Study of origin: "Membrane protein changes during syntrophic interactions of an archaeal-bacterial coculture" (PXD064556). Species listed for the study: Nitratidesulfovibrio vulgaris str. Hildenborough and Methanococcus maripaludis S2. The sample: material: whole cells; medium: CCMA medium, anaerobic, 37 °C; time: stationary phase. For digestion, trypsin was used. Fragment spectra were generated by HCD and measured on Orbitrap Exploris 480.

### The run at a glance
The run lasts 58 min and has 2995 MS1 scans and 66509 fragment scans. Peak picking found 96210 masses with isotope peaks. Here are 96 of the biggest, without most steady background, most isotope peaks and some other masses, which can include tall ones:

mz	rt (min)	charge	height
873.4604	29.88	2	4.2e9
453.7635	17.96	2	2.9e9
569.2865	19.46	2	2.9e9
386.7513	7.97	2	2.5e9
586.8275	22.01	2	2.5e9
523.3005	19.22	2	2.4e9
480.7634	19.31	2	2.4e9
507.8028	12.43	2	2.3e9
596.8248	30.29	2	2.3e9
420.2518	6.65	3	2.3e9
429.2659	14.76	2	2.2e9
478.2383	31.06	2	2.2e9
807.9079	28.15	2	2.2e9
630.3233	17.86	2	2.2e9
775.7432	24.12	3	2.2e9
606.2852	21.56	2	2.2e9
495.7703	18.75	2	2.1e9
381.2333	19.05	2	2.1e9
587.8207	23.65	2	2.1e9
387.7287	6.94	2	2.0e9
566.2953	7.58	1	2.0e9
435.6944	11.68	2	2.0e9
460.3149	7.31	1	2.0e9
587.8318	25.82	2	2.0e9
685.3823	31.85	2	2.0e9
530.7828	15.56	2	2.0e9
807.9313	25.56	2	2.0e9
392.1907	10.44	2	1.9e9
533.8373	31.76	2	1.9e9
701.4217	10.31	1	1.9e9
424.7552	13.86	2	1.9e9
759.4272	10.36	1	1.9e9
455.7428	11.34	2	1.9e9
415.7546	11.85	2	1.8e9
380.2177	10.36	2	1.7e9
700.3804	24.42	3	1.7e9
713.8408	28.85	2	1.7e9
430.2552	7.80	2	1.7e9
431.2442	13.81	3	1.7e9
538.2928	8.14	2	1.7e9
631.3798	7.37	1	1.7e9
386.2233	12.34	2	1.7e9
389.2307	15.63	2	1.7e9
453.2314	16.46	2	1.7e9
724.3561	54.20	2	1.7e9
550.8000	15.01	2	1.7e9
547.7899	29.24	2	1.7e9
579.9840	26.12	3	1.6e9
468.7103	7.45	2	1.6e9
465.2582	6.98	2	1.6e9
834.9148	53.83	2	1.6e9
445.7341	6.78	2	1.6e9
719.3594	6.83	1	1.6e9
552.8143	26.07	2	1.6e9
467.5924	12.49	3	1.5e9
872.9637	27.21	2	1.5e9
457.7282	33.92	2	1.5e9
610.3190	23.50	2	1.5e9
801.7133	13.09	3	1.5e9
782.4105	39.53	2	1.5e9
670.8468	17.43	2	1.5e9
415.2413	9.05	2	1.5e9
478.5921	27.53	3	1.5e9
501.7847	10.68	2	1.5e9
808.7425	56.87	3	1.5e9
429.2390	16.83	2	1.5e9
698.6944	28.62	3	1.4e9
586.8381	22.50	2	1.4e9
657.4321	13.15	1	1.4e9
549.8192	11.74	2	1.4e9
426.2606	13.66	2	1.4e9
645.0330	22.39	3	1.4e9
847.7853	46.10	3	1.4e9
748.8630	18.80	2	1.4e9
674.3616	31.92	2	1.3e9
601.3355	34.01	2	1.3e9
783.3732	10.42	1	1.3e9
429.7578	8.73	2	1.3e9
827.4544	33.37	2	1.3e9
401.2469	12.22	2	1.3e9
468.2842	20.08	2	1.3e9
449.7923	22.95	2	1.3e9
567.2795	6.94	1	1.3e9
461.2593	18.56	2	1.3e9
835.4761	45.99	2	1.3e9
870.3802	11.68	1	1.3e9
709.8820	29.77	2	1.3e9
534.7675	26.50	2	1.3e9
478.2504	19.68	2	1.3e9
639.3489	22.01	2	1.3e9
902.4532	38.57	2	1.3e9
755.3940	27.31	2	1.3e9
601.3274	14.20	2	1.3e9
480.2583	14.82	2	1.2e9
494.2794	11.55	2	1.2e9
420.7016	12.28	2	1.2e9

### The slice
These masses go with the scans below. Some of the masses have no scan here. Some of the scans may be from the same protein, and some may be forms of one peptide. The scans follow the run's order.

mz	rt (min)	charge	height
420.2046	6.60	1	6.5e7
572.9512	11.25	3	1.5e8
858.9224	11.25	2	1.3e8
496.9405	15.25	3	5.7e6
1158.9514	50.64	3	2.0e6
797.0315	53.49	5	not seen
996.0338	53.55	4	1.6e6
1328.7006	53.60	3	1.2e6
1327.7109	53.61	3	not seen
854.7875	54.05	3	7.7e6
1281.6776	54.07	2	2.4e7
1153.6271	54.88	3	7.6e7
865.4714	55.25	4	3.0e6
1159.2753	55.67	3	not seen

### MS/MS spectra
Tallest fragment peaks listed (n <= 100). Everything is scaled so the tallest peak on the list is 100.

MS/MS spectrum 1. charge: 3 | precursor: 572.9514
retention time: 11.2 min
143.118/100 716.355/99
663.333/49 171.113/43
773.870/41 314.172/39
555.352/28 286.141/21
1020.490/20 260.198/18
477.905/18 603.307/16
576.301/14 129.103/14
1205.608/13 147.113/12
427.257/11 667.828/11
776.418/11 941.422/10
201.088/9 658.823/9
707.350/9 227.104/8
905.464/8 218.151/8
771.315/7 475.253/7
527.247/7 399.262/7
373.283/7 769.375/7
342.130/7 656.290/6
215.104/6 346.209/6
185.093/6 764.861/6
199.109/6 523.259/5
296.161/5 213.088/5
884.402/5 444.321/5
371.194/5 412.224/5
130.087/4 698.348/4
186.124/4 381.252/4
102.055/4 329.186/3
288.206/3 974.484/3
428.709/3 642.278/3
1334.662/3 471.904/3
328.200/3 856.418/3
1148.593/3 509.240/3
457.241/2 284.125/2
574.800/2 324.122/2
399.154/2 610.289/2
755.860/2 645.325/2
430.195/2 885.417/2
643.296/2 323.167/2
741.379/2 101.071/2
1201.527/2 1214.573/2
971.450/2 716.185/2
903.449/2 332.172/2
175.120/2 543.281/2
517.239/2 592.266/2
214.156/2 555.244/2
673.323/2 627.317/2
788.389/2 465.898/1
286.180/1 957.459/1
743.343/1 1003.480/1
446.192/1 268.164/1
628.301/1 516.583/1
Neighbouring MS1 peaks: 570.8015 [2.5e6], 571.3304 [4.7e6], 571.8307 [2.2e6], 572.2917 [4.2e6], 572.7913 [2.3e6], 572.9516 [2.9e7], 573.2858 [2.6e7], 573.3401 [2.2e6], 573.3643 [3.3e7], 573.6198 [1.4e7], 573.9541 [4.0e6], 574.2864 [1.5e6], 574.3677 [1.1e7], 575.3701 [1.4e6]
Peak annotations: 147.113 = y1, 218.151 = y2, 346.209 = y3, 475.253 = y4, 576.301 = y5, 663.333 = y6, 332.172 = y6^2, 776.418 = y7, 905.464 = y8, 1020.490 = y9, 1148.593 = y10, 574.800 = y10^2, 1205.608 = y11, 603.307 = y11^2, 667.828 = y12^2, 716.355 = y13^2, 477.905 = y13^3, 773.870 = y14^2, 171.113 = b2, 286.141 = b3, 941.422 = b9, 129.103 = y1-H2O, 130.087 = y1-NH3, 328.200 = y3-H2O, 329.186 = y3-NH3, 457.241 = y4-H2O, 645.325 = y6-H2O, 323.167 = y6-H2O^2, 658.823 = y12-H2O^2, 707.350 = y13-H2O^2, 764.861 = y14-H2O^2, 143.118 = a2, 185.093 = internal-DP-CO, 186.124 = internal-GK, 199.109 = internal-PE-CO, 213.088 = internal-DP, 215.104 = internal-VD, 227.104 = internal-PE, 284.125 = internal-PEG, 324.122 = internal-DPE-H2O, 342.130 = internal-DPE, 399.154 = internal-DPEG, 412.224 = internal-PEGK, 430.195 = internal-EGKD, 446.192 = internal-STEQ, 527.247 = internal-PEGKD, 656.290 = internal-PEGKDE, 101.071 = imm Q, 102.055 = imm E
Candidate: AVDPEGKDEISTEQAK, probability 0.99

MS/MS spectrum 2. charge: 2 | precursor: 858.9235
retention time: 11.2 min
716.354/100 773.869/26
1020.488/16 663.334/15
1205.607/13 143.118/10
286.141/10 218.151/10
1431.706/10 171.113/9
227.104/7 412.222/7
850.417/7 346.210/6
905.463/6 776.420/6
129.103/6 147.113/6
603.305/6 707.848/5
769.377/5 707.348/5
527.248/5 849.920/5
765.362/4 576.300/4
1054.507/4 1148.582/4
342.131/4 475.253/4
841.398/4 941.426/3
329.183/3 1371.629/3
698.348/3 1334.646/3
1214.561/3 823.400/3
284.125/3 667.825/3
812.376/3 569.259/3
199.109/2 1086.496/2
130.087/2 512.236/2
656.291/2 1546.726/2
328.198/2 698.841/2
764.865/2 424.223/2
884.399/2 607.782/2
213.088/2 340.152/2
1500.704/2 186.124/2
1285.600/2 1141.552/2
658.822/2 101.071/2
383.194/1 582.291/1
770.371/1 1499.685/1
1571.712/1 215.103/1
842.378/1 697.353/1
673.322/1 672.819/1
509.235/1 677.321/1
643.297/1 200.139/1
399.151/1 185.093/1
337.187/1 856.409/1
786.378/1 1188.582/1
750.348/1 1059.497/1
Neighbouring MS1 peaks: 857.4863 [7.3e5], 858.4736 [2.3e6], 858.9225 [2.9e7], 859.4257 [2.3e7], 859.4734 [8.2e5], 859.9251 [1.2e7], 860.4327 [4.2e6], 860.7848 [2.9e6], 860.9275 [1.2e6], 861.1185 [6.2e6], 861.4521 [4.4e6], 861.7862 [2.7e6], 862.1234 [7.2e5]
The same neutral mass as scan 1, in a different charge state and at about the same time. The peaks in common include that scan's y8, y9, y10, y11, y11^2, y12^2, y13^2 and y14^2.
Peak annotations: 147.113 = y1, 218.151 = y2, 346.210 = y3, 475.253 = y4, 576.300 = y5, 663.334 = y6, 776.420 = y7, 905.463 = y8, 1020.488 = y9, 1148.582 = y10, 1205.607 = y11, 603.305 = y11^2, 1334.646 = y12, 667.825 = y12^2, 1431.706 = y13, 716.354 = y13^2, 1546.726 = y14, 773.869 = y14^2, 823.400 = y15^2, 171.113 = b2, 286.141 = b3, 383.194 = b4, 512.236 = b5, 569.259 = b6, 697.353 = b7, 812.376 = b8, 941.426 = b9, 1054.507 = b10, 1371.629 = b13, 1499.685 = b14, 750.348 = b14^2, 129.103 = y1-H2O, 130.087 = y1-NH3, 200.139 = y2-H2O, 328.198 = y3-H2O, 329.183 = y3-NH3, 1188.582 = y11-NH3, 658.822 = y12-H2O^2, 707.348 = y13-H2O^2, 707.848 = y13-NH3^2, 764.865 = y14-H2O^2, 677.321 = b13-H2O^2, 143.118 = a2, 849.920 = precursor-H2O^2, 185.093 = internal-DP-CO, 186.124 = internal-GK, 199.109 = internal-PE-CO, 213.088 = internal-DP, 215.103 = internal-VD, 227.104 = internal-PE, 284.125 = internal-PEG, 342.131 = internal-DPE, 399.151 = internal-DPEG, 412.222 = internal-PEGK, 527.248 = internal-PEGKD, 656.291 = internal-PEGKDE, 101.071 = imm Q, 850.417 = precursor-H2O^2 13C
Candidate: AVDPEGKDEISTEQAK, probability 0.99

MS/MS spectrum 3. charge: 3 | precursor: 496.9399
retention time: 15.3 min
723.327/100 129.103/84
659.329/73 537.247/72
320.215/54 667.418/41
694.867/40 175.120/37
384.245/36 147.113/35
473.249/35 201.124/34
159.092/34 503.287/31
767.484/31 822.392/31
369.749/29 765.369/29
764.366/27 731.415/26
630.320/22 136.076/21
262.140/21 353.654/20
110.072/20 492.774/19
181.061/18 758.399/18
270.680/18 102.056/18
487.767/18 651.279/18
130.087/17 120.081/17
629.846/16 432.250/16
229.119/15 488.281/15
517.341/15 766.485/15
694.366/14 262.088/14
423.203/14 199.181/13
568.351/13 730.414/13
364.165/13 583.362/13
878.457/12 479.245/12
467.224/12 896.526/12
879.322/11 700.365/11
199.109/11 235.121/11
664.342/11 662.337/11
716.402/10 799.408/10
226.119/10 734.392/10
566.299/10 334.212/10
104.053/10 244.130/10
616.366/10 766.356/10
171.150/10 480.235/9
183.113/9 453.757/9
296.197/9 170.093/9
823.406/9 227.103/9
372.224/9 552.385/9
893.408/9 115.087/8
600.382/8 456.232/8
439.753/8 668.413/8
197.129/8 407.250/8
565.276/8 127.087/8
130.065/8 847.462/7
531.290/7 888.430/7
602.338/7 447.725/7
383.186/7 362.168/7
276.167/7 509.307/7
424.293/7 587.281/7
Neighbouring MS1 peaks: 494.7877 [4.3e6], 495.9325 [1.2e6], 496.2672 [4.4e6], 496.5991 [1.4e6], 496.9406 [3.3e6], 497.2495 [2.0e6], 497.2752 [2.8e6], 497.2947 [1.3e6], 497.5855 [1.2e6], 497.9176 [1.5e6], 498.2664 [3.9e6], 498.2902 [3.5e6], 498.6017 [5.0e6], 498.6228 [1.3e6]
Peak annotations: 175.120 = y1, 276.167 = y2, 423.203 = y3, 537.247 = y4, 723.327 = y5, 362.168 = y5^2, 822.392 = y6, 244.130 = b2, 372.224 = b3, 568.351 = b5, 667.418 = b6, 334.212 = b6^2, 766.485 = b7, 473.249 = y4-CH4SO, 659.329 = y5-CH4SO, 353.654 = y5-NH3^2, 758.399 = y6-CH4SO, 226.119 = b2-H2O, 227.103 = b2-NH3, 296.197 = internal-PVV, 424.293 = internal-KPVV, 104.053 = imm M, 159.092 = imm W
Candidate: DKKPVVVWNM[+15.9949]TR, probability 0.99

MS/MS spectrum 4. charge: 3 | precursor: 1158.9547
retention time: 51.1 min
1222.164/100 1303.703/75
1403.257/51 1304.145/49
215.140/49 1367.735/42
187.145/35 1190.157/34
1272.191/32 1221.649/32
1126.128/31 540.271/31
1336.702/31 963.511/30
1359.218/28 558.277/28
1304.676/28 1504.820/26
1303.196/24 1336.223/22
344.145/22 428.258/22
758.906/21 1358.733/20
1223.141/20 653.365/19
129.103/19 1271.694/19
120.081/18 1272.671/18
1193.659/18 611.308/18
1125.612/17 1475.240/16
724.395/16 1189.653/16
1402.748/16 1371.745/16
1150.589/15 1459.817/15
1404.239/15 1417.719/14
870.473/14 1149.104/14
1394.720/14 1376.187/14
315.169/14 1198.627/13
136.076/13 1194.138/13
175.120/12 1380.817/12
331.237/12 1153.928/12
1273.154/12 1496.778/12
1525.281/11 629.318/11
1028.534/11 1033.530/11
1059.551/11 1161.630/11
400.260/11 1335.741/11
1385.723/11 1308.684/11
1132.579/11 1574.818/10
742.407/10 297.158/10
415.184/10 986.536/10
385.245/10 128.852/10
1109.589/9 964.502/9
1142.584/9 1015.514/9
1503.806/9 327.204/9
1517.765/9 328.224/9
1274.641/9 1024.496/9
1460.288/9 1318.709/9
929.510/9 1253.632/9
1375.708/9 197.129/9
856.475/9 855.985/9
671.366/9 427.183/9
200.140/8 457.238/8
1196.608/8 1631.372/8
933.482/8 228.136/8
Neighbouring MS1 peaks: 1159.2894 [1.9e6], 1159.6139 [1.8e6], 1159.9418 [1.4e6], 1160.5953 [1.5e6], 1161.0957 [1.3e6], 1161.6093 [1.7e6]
Peak annotations: 331.237 = y3, 1380.817 = y12, 855.985 = y16^2, 929.510 = y17^2, 1059.551 = y19^2, 1221.649 = y23^2, 1303.196 = y24^2, 1402.748 = y26^2, 215.140 = b2, 328.224 = b3, 558.277 = b5, 671.366 = b6, 742.407 = b7, 870.473 = b8, 1033.530 = b9, 129.103 = y1-H2O, 200.140 = y2-H2O, 1149.104 = y21-NH3^2, 1358.733 = y25-NH3^2, 197.129 = b2-H2O, 540.271 = b5-H2O, 653.365 = b6-H2O, 724.395 = b7-H2O, 1015.514 = b9-H2O, 187.145 = a2, 344.145 = internal-IDD, 415.184 = internal-DDLA, 120.081 = imm F, 136.076 = imm Y, 1403.257 = y26^2 13C
Candidate: TIIDDLAQYGAPVM[+15.9949]LFSGGEPLVRQDLVELAK, probability 0.90

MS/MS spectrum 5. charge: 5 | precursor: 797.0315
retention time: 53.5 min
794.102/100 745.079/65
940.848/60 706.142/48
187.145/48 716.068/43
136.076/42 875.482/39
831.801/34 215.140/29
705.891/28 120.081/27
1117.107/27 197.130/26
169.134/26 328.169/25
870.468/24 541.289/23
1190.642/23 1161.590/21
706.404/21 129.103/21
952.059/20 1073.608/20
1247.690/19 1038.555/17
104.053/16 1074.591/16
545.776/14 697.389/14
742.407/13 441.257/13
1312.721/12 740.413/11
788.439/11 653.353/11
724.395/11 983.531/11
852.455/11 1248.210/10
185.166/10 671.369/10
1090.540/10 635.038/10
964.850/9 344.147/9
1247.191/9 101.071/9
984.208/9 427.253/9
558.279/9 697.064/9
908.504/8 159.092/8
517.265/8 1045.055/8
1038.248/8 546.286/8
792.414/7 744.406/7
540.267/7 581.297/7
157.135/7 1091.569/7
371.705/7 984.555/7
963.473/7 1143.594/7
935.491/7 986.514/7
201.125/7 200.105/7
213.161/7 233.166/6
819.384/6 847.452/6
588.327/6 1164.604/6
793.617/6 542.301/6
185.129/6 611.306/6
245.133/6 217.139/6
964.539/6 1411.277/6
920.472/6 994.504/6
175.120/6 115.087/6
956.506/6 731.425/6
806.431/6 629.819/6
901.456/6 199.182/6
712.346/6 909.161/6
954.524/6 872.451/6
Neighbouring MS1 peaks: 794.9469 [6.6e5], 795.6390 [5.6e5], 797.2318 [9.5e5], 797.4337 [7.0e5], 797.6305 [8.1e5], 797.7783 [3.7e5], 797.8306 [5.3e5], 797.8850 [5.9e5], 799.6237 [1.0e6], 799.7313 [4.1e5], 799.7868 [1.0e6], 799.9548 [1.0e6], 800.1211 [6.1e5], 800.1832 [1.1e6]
Against scan 4, the neutral mass is about 506.28 Da heavier. Recurring here: scan 4's b2, b5, b6, b7 and b8.
Peak annotations: 175.120 = y1, 541.289 = y5, 740.413 = y7, 427.253 = y8^2, 952.059 = y17^2, 635.038 = y17^3, 697.064 = y19^3, 1073.608 = y20^2, 716.068 = y20^3, 1117.107 = y21^2, 745.079 = y21^3, 1190.642 = y22^2, 794.102 = y22^3, 1247.191 = y23^2, 831.801 = y23^3, 1312.721 = y24^2, 875.482 = y24^3, 908.504 = y25^3, 940.848 = y26^3, 964.539 = y27^3, 983.531 = y28^3, 215.140 = b2, 558.279 = b5, 671.369 = b6, 742.407 = b7, 870.468 = b8, 1090.540 = b10, 1161.590 = b11, 788.439 = y14-H2O^2, 197.130 = b2-H2O, 540.267 = b5-H2O, 653.353 = b6-H2O, 724.395 = b7-H2O, 852.455 = b8-H2O, 1143.594 = b11-H2O, 187.145 = a2, 793.617 = precursor-NH3^5, 157.135 = internal-LA-CO, 185.129 = internal-LA, 185.166 = internal-LV-CO, 200.105 = internal-AQ, 213.161 = internal-LV, 217.139 = internal-ML-CO, 245.133 = internal-ML, 328.169 = internal-PVM, 344.147 = internal-IDD, 441.257 = internal-PVML, 588.327 = internal-PVMLF, 101.071 = imm Q, 104.053 = imm M, 120.081 = imm F, 136.076 = imm Y, 1247.690 = y23^2 13C
Candidate: TIIDDLAQYGAPVMLFSGGEPLVRQDLVELAKHATGR, probability 0.99

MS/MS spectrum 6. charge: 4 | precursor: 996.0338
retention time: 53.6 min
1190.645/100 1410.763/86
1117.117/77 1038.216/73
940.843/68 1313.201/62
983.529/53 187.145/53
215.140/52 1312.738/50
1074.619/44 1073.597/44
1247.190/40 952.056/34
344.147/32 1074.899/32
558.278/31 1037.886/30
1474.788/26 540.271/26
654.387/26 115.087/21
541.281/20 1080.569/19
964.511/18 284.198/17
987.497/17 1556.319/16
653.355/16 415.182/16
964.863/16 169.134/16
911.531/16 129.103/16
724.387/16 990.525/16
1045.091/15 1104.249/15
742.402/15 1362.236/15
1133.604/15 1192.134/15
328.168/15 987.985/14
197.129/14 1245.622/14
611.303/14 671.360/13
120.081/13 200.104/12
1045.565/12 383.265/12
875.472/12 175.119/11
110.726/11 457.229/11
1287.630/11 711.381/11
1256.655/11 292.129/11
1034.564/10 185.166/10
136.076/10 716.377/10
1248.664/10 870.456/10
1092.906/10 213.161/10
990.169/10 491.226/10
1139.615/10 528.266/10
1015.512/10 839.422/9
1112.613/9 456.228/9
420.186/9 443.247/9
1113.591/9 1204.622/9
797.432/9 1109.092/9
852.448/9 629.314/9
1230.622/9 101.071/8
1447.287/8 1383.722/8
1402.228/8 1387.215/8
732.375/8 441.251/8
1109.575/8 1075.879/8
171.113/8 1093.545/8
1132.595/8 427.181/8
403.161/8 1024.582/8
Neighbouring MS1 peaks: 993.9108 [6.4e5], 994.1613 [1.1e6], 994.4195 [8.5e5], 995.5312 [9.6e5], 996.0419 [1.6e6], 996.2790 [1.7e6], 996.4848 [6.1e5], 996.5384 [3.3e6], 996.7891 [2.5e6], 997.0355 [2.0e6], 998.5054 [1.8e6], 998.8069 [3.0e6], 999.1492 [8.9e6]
The same neutral mass as scan 5, in a different charge state and at about the same time. The peaks in common include that scan's y17^2, y20^2, y21^2, y22^2, y23^2, y24^3, y26^3 and y28^3.
Peak annotations: 175.119 = y1, 541.281 = y5, 797.432 = y14^2, 952.056 = y17^2, 1045.091 = y19^2, 1073.597 = y20^2, 1117.117 = y21^2, 1190.645 = y22^2, 1247.190 = y23^2, 875.472 = y24^3, 1362.236 = y25^2, 1410.763 = y26^2, 940.843 = y26^3, 964.511 = y27^3, 1474.788 = y28^2, 983.529 = y28^3, 1556.319 = y29^2, 1037.886 = y29^3, 1080.569 = y30^3, 1104.249 = y31^3, 215.140 = b2, 443.247 = b4, 558.278 = b5, 671.360 = b6, 742.402 = b7, 870.456 = b8, 1402.228 = y26-NH3^2, 197.129 = b2-H2O, 540.271 = b5-H2O, 653.355 = b6-H2O, 724.387 = b7-H2O, 852.448 = b8-H2O, 1015.512 = b9-H2O, 187.145 = a2, 185.166 = internal-LV-CO, 200.104 = internal-AQ, 213.161 = internal-LV, 292.129 = internal-QY, 328.168 = internal-PVM, 344.147 = internal-IDD, 415.182 = internal-DDLA, 420.186 = internal-AQYG, 441.251 = internal-PVML, 457.229 = internal-IIDD, 101.071 = imm Q, 120.081 = imm F, 136.076 = imm Y, 1038.216 = y29^3 13C
Candidate: TIIDDLAQYGAPVMLFSGGEPLVRQDLVELAKHATGR, probability 0.99

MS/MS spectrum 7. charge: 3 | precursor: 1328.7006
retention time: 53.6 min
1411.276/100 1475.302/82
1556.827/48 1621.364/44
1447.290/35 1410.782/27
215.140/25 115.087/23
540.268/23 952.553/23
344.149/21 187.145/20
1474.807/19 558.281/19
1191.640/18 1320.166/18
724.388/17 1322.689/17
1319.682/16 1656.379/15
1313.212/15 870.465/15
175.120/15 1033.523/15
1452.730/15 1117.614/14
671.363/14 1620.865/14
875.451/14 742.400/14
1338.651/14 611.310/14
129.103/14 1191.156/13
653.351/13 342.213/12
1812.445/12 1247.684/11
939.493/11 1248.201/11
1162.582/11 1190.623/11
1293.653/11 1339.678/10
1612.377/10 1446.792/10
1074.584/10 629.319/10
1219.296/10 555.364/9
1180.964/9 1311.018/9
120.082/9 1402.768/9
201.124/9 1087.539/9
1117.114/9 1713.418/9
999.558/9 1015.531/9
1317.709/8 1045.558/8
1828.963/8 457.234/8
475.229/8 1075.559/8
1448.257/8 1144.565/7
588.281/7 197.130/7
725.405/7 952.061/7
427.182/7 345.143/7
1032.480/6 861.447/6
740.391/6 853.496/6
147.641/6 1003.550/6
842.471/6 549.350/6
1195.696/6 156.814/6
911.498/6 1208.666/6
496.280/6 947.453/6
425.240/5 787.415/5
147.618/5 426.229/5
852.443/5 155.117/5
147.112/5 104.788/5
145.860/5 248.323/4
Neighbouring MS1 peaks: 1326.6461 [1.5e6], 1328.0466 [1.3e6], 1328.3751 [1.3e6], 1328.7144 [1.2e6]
Peak annotations: 175.120 = y1, 853.496 = y8, 952.553 = y17^2, 1045.558 = y19^2, 1117.614 = y21^2, 1191.156 = y22^2, 1247.684 = y23^2, 1313.212 = y24^2, 1411.276 = y26^2, 1446.792 = y27^2, 1475.302 = y28^2, 1556.827 = y29^2, 1620.865 = y30^2, 1656.379 = y31^2, 215.140 = b2, 558.281 = b5, 671.363 = b6, 742.400 = b7, 870.465 = b8, 1033.523 = b9, 1402.768 = y26-NH3^2, 197.130 = b2-H2O, 425.240 = b4-H2O, 540.268 = b5-H2O, 653.351 = b6-H2O, 724.388 = b7-H2O, 852.443 = b8-H2O, 1015.531 = b9-H2O, 1144.565 = b11-NH3, 1339.678 = b13-H2O, 187.145 = a2, 842.471 = a8, 344.149 = internal-IDD, 457.234 = internal-IIDD, 120.082 = imm F, 1447.290 = y27^2 13C, 1621.364 = y30^2 13C
Candidate: TIIDDLAQYGAPVMLFSGGEPLVRQ[+0.9840]DLVELAKHATGR at M+2, probability 0.90

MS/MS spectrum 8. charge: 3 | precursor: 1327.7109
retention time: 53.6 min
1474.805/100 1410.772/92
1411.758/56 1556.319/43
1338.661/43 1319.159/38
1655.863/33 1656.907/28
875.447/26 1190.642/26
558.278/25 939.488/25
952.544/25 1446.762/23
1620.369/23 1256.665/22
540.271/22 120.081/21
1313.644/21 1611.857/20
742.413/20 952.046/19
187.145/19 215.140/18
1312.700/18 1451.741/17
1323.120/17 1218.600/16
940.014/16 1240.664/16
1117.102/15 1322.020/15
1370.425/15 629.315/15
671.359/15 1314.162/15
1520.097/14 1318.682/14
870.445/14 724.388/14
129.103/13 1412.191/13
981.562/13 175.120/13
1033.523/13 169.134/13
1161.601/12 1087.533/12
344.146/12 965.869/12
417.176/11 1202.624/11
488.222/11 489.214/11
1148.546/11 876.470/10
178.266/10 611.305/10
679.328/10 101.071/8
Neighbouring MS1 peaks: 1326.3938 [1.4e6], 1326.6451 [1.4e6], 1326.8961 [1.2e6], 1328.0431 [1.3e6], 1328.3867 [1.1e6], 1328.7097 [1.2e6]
Same neutral mass as scan 6, in a different charge state and at about the same time. Recurring here: scan 6's b8, y1, y17^2, y21^2, y22^2, y26^2, y28^2 and y29^2.
Peak annotations: 175.120 = y1, 952.046 = y17^2, 1117.102 = y21^2, 1190.642 = y22^2, 1312.700 = y24^2, 1410.772 = y26^2, 1474.805 = y28^2, 1556.319 = y29^2, 1620.369 = y30^2, 1655.863 = y31^2, 215.140 = b2, 558.278 = b5, 671.359 = b6, 870.445 = b8, 1033.523 = b9, 1161.601 = b11, 1611.857 = y30-NH3^2, 540.271 = b5-H2O, 724.388 = b7-H2O, 187.145 = a2, 1322.020 = precursor-NH3^3, 344.146 = internal-IDD, 101.071 = imm Q, 120.081 = imm F, 952.544 = y17^2 13C
Candidate: TIIDDLAQYGAPVMLFSGGEPLVRQDLVELAKHATGR, probability 0.90

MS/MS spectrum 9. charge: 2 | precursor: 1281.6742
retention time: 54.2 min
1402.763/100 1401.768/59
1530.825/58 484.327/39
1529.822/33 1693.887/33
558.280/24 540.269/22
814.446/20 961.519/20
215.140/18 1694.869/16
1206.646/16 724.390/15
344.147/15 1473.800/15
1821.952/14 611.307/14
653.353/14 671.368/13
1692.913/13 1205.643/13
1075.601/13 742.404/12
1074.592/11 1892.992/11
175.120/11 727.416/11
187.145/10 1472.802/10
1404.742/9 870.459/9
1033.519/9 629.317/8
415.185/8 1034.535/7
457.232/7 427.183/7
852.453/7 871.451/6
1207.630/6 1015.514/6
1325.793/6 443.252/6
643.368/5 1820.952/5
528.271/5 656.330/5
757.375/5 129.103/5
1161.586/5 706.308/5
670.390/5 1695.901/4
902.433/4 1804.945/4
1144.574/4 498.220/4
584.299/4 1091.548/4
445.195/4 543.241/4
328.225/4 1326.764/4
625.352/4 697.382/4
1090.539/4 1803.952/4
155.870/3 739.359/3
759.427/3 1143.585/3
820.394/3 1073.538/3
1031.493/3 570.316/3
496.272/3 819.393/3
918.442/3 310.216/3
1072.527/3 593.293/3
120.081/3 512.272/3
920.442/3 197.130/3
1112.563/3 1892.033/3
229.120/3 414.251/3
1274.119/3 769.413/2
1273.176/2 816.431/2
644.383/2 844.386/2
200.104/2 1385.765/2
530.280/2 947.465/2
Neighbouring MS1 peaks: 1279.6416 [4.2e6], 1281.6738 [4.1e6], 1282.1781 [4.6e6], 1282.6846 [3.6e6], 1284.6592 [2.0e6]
Against scan 6, this peptide measures about 1418.77 Da lighter. Recurring here: scan 6's b2, b4, b5, b6, b7, b8 and y1.
Peak annotations: 175.120 = y1, 484.327 = y4, 670.390 = y6, 727.416 = y7, 814.446 = y8, 961.519 = y9, 1074.592 = y10, 1205.643 = y11, 1401.768 = y13, 1472.802 = y14, 1529.822 = y15, 1820.952 = y17, 215.140 = b2, 328.225 = b3, 443.252 = b4, 558.280 = b5, 671.368 = b6, 742.404 = b7, 870.459 = b8, 1033.519 = b9, 1090.539 = b10, 1161.586 = b11, 197.130 = b2-H2O, 310.216 = b3-H2O, 540.269 = b5-H2O, 653.353 = b6-H2O, 724.390 = b7-H2O, 852.453 = b8-H2O, 1015.514 = b9-H2O, 1072.527 = b10-H2O, 1143.585 = b11-H2O, 187.145 = a2, 643.368 = a6, 1273.176 = precursor-NH3^2, 200.104 = internal-AQ, 229.120 = internal-ID, 344.147 = internal-IDD, 415.185 = internal-DDLA, 457.232 = internal-IIDD, 120.081 = imm F, 1073.538 = b10-H2O 13C, 1075.601 = y10 13C, 1091.548 = b10 13C, 1206.646 = y11 13C, 1402.763 = y13 13C, 1473.800 = y14 13C, 1530.825 = y15 13C
Candidate: TIIDDLAQYGAPVMLFSGGEPLVR, probability 0.99

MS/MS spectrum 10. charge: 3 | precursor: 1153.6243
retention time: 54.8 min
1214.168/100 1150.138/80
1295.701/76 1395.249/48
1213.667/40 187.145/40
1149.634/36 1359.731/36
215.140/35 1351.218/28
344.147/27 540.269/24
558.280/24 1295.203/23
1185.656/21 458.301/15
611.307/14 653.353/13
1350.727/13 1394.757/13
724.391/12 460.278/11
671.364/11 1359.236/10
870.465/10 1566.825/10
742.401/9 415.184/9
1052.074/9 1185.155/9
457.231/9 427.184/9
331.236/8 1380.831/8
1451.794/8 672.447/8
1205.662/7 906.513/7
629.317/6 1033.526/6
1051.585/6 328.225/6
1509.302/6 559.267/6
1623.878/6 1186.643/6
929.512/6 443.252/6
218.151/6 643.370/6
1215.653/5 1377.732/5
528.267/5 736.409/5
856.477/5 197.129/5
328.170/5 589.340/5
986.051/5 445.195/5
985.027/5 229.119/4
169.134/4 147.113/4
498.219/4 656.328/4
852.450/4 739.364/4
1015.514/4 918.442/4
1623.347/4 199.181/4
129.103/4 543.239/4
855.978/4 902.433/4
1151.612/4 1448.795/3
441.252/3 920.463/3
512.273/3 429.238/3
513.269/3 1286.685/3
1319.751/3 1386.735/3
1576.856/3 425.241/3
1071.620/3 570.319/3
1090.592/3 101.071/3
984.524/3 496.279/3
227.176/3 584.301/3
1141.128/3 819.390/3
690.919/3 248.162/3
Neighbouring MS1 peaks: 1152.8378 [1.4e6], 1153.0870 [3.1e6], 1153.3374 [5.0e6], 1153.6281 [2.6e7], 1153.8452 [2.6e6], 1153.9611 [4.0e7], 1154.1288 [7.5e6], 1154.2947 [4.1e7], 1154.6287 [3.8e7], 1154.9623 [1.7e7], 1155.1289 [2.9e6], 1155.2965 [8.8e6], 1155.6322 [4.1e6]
Against scan 4, this peptide measures about 15.99 Da lighter. Shared peaks include that scan's b6, b7, b8, b9, y3, y12, y16^2 and y17^2. Shifted by that mass, divided by the ion's charge: scan 4's y23^2 to 1213.667, y24^2 to 1295.203, y26^2 to 1394.757.
Peak annotations: 147.113 = y1, 218.151 = y2, 331.236 = y3, 460.278 = y4, 1071.620 = y9, 1380.831 = y12, 690.919 = y12^2, 855.978 = y16^2, 929.512 = y17^2, 986.051 = y18^2, 1149.634 = y21^2, 1185.155 = y22^2, 1213.667 = y23^2, 1295.203 = y24^2, 1359.236 = y25^2, 1394.757 = y26^2, 215.140 = b2, 328.225 = b3, 443.252 = b4, 558.280 = b5, 671.364 = b6, 742.401 = b7, 870.465 = b8, 1033.526 = b9, 129.103 = y1-H2O, 1141.128 = y21-NH3^2, 1286.685 = y24-NH3^2, 197.129 = b2-H2O, 425.241 = b4-H2O, 540.269 = b5-H2O, 653.353 = b6-H2O, 724.391 = b7-H2O, 852.450 = b8-H2O, 1015.514 = b9-H2O, 187.145 = a2, 643.370 = a6, 328.170 = internal-PVM, 344.147 = internal-IDD, 415.184 = internal-DDLA, 441.252 = internal-PVML, 457.231 = internal-IIDD, 101.071 = imm Q, 856.477 = y16^2 13C, 1150.138 = y21^2 13C, 1185.656 = y22^2 13C, 1214.168 = y23^2 13C
Candidate: TIIDDLAQYGAPVMLFSGGEPLVRQDLVELAK, probability 0.99

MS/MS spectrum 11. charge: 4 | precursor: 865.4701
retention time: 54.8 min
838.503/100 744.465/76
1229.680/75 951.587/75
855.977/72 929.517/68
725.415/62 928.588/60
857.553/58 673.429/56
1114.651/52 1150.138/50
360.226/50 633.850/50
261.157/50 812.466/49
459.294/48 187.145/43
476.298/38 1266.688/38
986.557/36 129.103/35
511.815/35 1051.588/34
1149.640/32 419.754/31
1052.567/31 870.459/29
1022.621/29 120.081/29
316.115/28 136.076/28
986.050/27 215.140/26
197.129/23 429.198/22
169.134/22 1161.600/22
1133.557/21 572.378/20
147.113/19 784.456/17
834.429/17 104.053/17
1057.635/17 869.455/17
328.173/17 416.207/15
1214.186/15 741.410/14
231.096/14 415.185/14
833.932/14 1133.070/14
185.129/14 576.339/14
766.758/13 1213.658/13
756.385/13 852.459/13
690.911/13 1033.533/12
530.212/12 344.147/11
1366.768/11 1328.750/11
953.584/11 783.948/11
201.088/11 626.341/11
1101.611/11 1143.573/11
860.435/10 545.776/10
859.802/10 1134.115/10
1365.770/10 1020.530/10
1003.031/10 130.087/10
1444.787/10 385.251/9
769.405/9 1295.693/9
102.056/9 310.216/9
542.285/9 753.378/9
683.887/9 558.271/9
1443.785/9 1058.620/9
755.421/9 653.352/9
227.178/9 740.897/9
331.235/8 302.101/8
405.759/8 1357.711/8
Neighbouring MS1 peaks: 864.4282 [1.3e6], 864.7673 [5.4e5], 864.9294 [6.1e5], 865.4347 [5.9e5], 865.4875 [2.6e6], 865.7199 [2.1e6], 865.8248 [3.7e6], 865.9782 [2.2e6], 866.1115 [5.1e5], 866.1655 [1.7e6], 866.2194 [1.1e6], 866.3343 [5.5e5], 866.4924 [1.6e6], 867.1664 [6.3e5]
Same neutral mass as scan 10, in a different charge state and at about the same time. The peaks in common include that scan's y1, y3, y12^2, y16^2, y17^2, y18^2, y21^2 and y23^2.
Peak annotations: 147.113 = y1, 331.235 = y3, 690.911 = y12^2, 755.421 = y13^2, 783.948 = y14^2, 812.466 = y15^2, 855.977 = y16^2, 929.517 = y17^2, 986.050 = y18^2, 1051.588 = y19^2, 1149.640 = y21^2, 766.758 = y21^3, 1213.658 = y23^2, 215.140 = b2, 558.271 = b5, 870.459 = b8, 1033.533 = b9, 1161.600 = b11, 1357.711 = b13, 129.103 = y1-H2O, 130.087 = y1-NH3, 197.129 = b2-H2O, 310.216 = b3-H2O, 653.352 = b6-H2O, 852.459 = b8-H2O, 1143.573 = b11-H2O, 187.145 = a2, 328.173 = internal-PVM, 344.147 = internal-IDD, 415.185 = internal-DDLA, 102.056 = imm E, 104.053 = imm M, 120.081 = imm F, 136.076 = imm Y, 784.456 = y14^2 13C, 986.557 = y18^2 13C, 1150.138 = y21^2 13C
Candidate: TIIDDLAQYGAPVMLFSGGEPLVRQDLVELAK, probability 0.90
Probable co-eluting peptide: MQRPLVIIAEDVDGEALATLVVNK (3+), giving 261.157 = y2, 360.226 = y3, 416.207 = b3, 459.294 = y4, 572.378 = y5, 673.429 = y6, 725.415 = b6, 744.465 = y7, 838.503 = b7, 857.553 = y8, 928.588 = y9, 951.587 = b8, 1022.621 = b9, 1057.635 = y10, 1114.651 = y11, 1229.680 = y12, 1266.688 = b11, 1328.750 = y13, 1365.770 = b12, 1443.785 = y14

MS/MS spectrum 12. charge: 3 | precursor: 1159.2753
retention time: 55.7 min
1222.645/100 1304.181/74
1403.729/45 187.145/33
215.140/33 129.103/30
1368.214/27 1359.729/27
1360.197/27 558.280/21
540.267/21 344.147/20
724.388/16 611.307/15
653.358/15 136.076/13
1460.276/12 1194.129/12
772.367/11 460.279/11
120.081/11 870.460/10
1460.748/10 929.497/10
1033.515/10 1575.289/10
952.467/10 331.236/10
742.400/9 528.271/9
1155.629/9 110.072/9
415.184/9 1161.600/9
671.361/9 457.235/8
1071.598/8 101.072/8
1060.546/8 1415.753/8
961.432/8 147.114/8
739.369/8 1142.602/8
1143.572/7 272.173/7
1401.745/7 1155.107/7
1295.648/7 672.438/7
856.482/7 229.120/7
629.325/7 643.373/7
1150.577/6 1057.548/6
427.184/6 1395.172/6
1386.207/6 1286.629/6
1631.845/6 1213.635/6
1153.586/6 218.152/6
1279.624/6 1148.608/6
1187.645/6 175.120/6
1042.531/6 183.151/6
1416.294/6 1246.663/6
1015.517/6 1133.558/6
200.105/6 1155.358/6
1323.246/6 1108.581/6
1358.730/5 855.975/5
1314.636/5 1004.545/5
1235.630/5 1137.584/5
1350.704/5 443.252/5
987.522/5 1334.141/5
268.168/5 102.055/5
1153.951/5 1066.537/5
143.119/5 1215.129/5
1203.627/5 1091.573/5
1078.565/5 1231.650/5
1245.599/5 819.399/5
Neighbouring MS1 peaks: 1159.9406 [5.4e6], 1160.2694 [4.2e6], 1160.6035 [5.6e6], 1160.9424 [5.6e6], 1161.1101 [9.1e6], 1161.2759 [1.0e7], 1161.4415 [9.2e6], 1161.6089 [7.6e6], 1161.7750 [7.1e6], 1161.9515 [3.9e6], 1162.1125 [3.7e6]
Peak annotations: 147.114 = y1, 218.152 = y2, 331.236 = y3, 460.279 = y4, 672.438 = y6, 855.975 = y16^2, 215.140 = b2, 443.252 = b4, 558.280 = b5, 671.361 = b6, 742.400 = b7, 870.460 = b8, 1033.515 = b9, 1161.600 = b11, 129.103 = y1-H2O, 1358.730 = y25-NH3^2, 540.267 = b5-H2O, 653.358 = b6-H2O, 724.388 = b7-H2O, 1015.517 = b9-H2O, 1143.572 = b11-H2O, 187.145 = a2, 643.373 = a6, 268.168 = internal-APV, 344.147 = internal-IDD, 415.184 = internal-DDLA, 457.235 = internal-IIDD, 101.072 = imm Q, 102.055 = imm E, 120.081 = imm F, 136.076 = imm Y, 856.482 = y16^2 13C
Candidate: TIIDDLAQYGAPVM[+15.9949]LFSGGEPLVRQDLVELAK at M+1, probability 0.75; TIIDDLAQYGAP[+15.9949]VMLFSGGEPLVRQDLVELAK at M+1, probability 0.10; TIIDDLAQYGAPVM[+15.9949]LFSGGEPLVRQ[+0.9840]DLVELAK, probability 0.05

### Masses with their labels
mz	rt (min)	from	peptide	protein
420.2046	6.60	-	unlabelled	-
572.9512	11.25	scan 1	AVDPEGKDEISTEQAK	Pre-heme d1 synthase (Q72DS2)
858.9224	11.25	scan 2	AVDPEGKDEISTEQAK	Pre-heme d1 synthase (Q72DS2)
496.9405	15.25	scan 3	DKKPVVVWNM[+15.9949]TR	Pre-heme d1 synthase (Q72DS2)
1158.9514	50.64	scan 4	TIIDDLAQYGAPVM[+15.9949]LFSGGEPLVRQDLVELAK	Pre-heme d1 synthase (Q72DS2)
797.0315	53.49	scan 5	TIIDDLAQYGAPVMLFSGGEPLVRQDLVELAKHATGR	Pre-heme d1 synthase (Q72DS2)
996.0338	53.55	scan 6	TIIDDLAQYGAPVMLFSGGEPLVRQDLVELAKHATGR	Pre-heme d1 synthase (Q72DS2)
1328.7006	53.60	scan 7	TIIDDLAQYGAPVMLFSGGEPLVRQ[+0.9840]DLVELAKHATGR at M+2	Pre-heme d1 synthase (Q72DS2)
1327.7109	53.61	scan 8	TIIDDLAQYGAPVMLFSGGEPLVRQDLVELAKHATGR	Pre-heme d1 synthase (Q72DS2)
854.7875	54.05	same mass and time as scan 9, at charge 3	TIIDDLAQYGAPVMLFSGGEPLVR	Pre-heme d1 synthase (Q72DS2)
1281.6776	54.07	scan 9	TIIDDLAQYGAPVMLFSGGEPLVR	Pre-heme d1 synthase (Q72DS2)
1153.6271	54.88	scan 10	TIIDDLAQYGAPVMLFSGGEPLVRQDLVELAK	Pre-heme d1 synthase (Q72DS2)
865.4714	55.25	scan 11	TIIDDLAQYGAPVMLFSGGEPLVRQDLVELAK	Pre-heme d1 synthase (Q72DS2)
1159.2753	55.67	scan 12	TIIDDLAQYGAPVM[+15.9949]LFSGGEPLVRQDLVELAK at M+1 (modification uncertain)	Pre-heme d1 synthase (Q72DS2)

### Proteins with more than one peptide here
- Scans 1, 2, 3, 4, 5, 6, 7, 8, 9, 10, 11 and 12: 5 peptides of Pre-heme d1 synthase (DVU_0857, Q72DS2, Nitratidesulfovibrio vulgaris). These scans cover residues 37-48 and 61-113 of its 393 residues.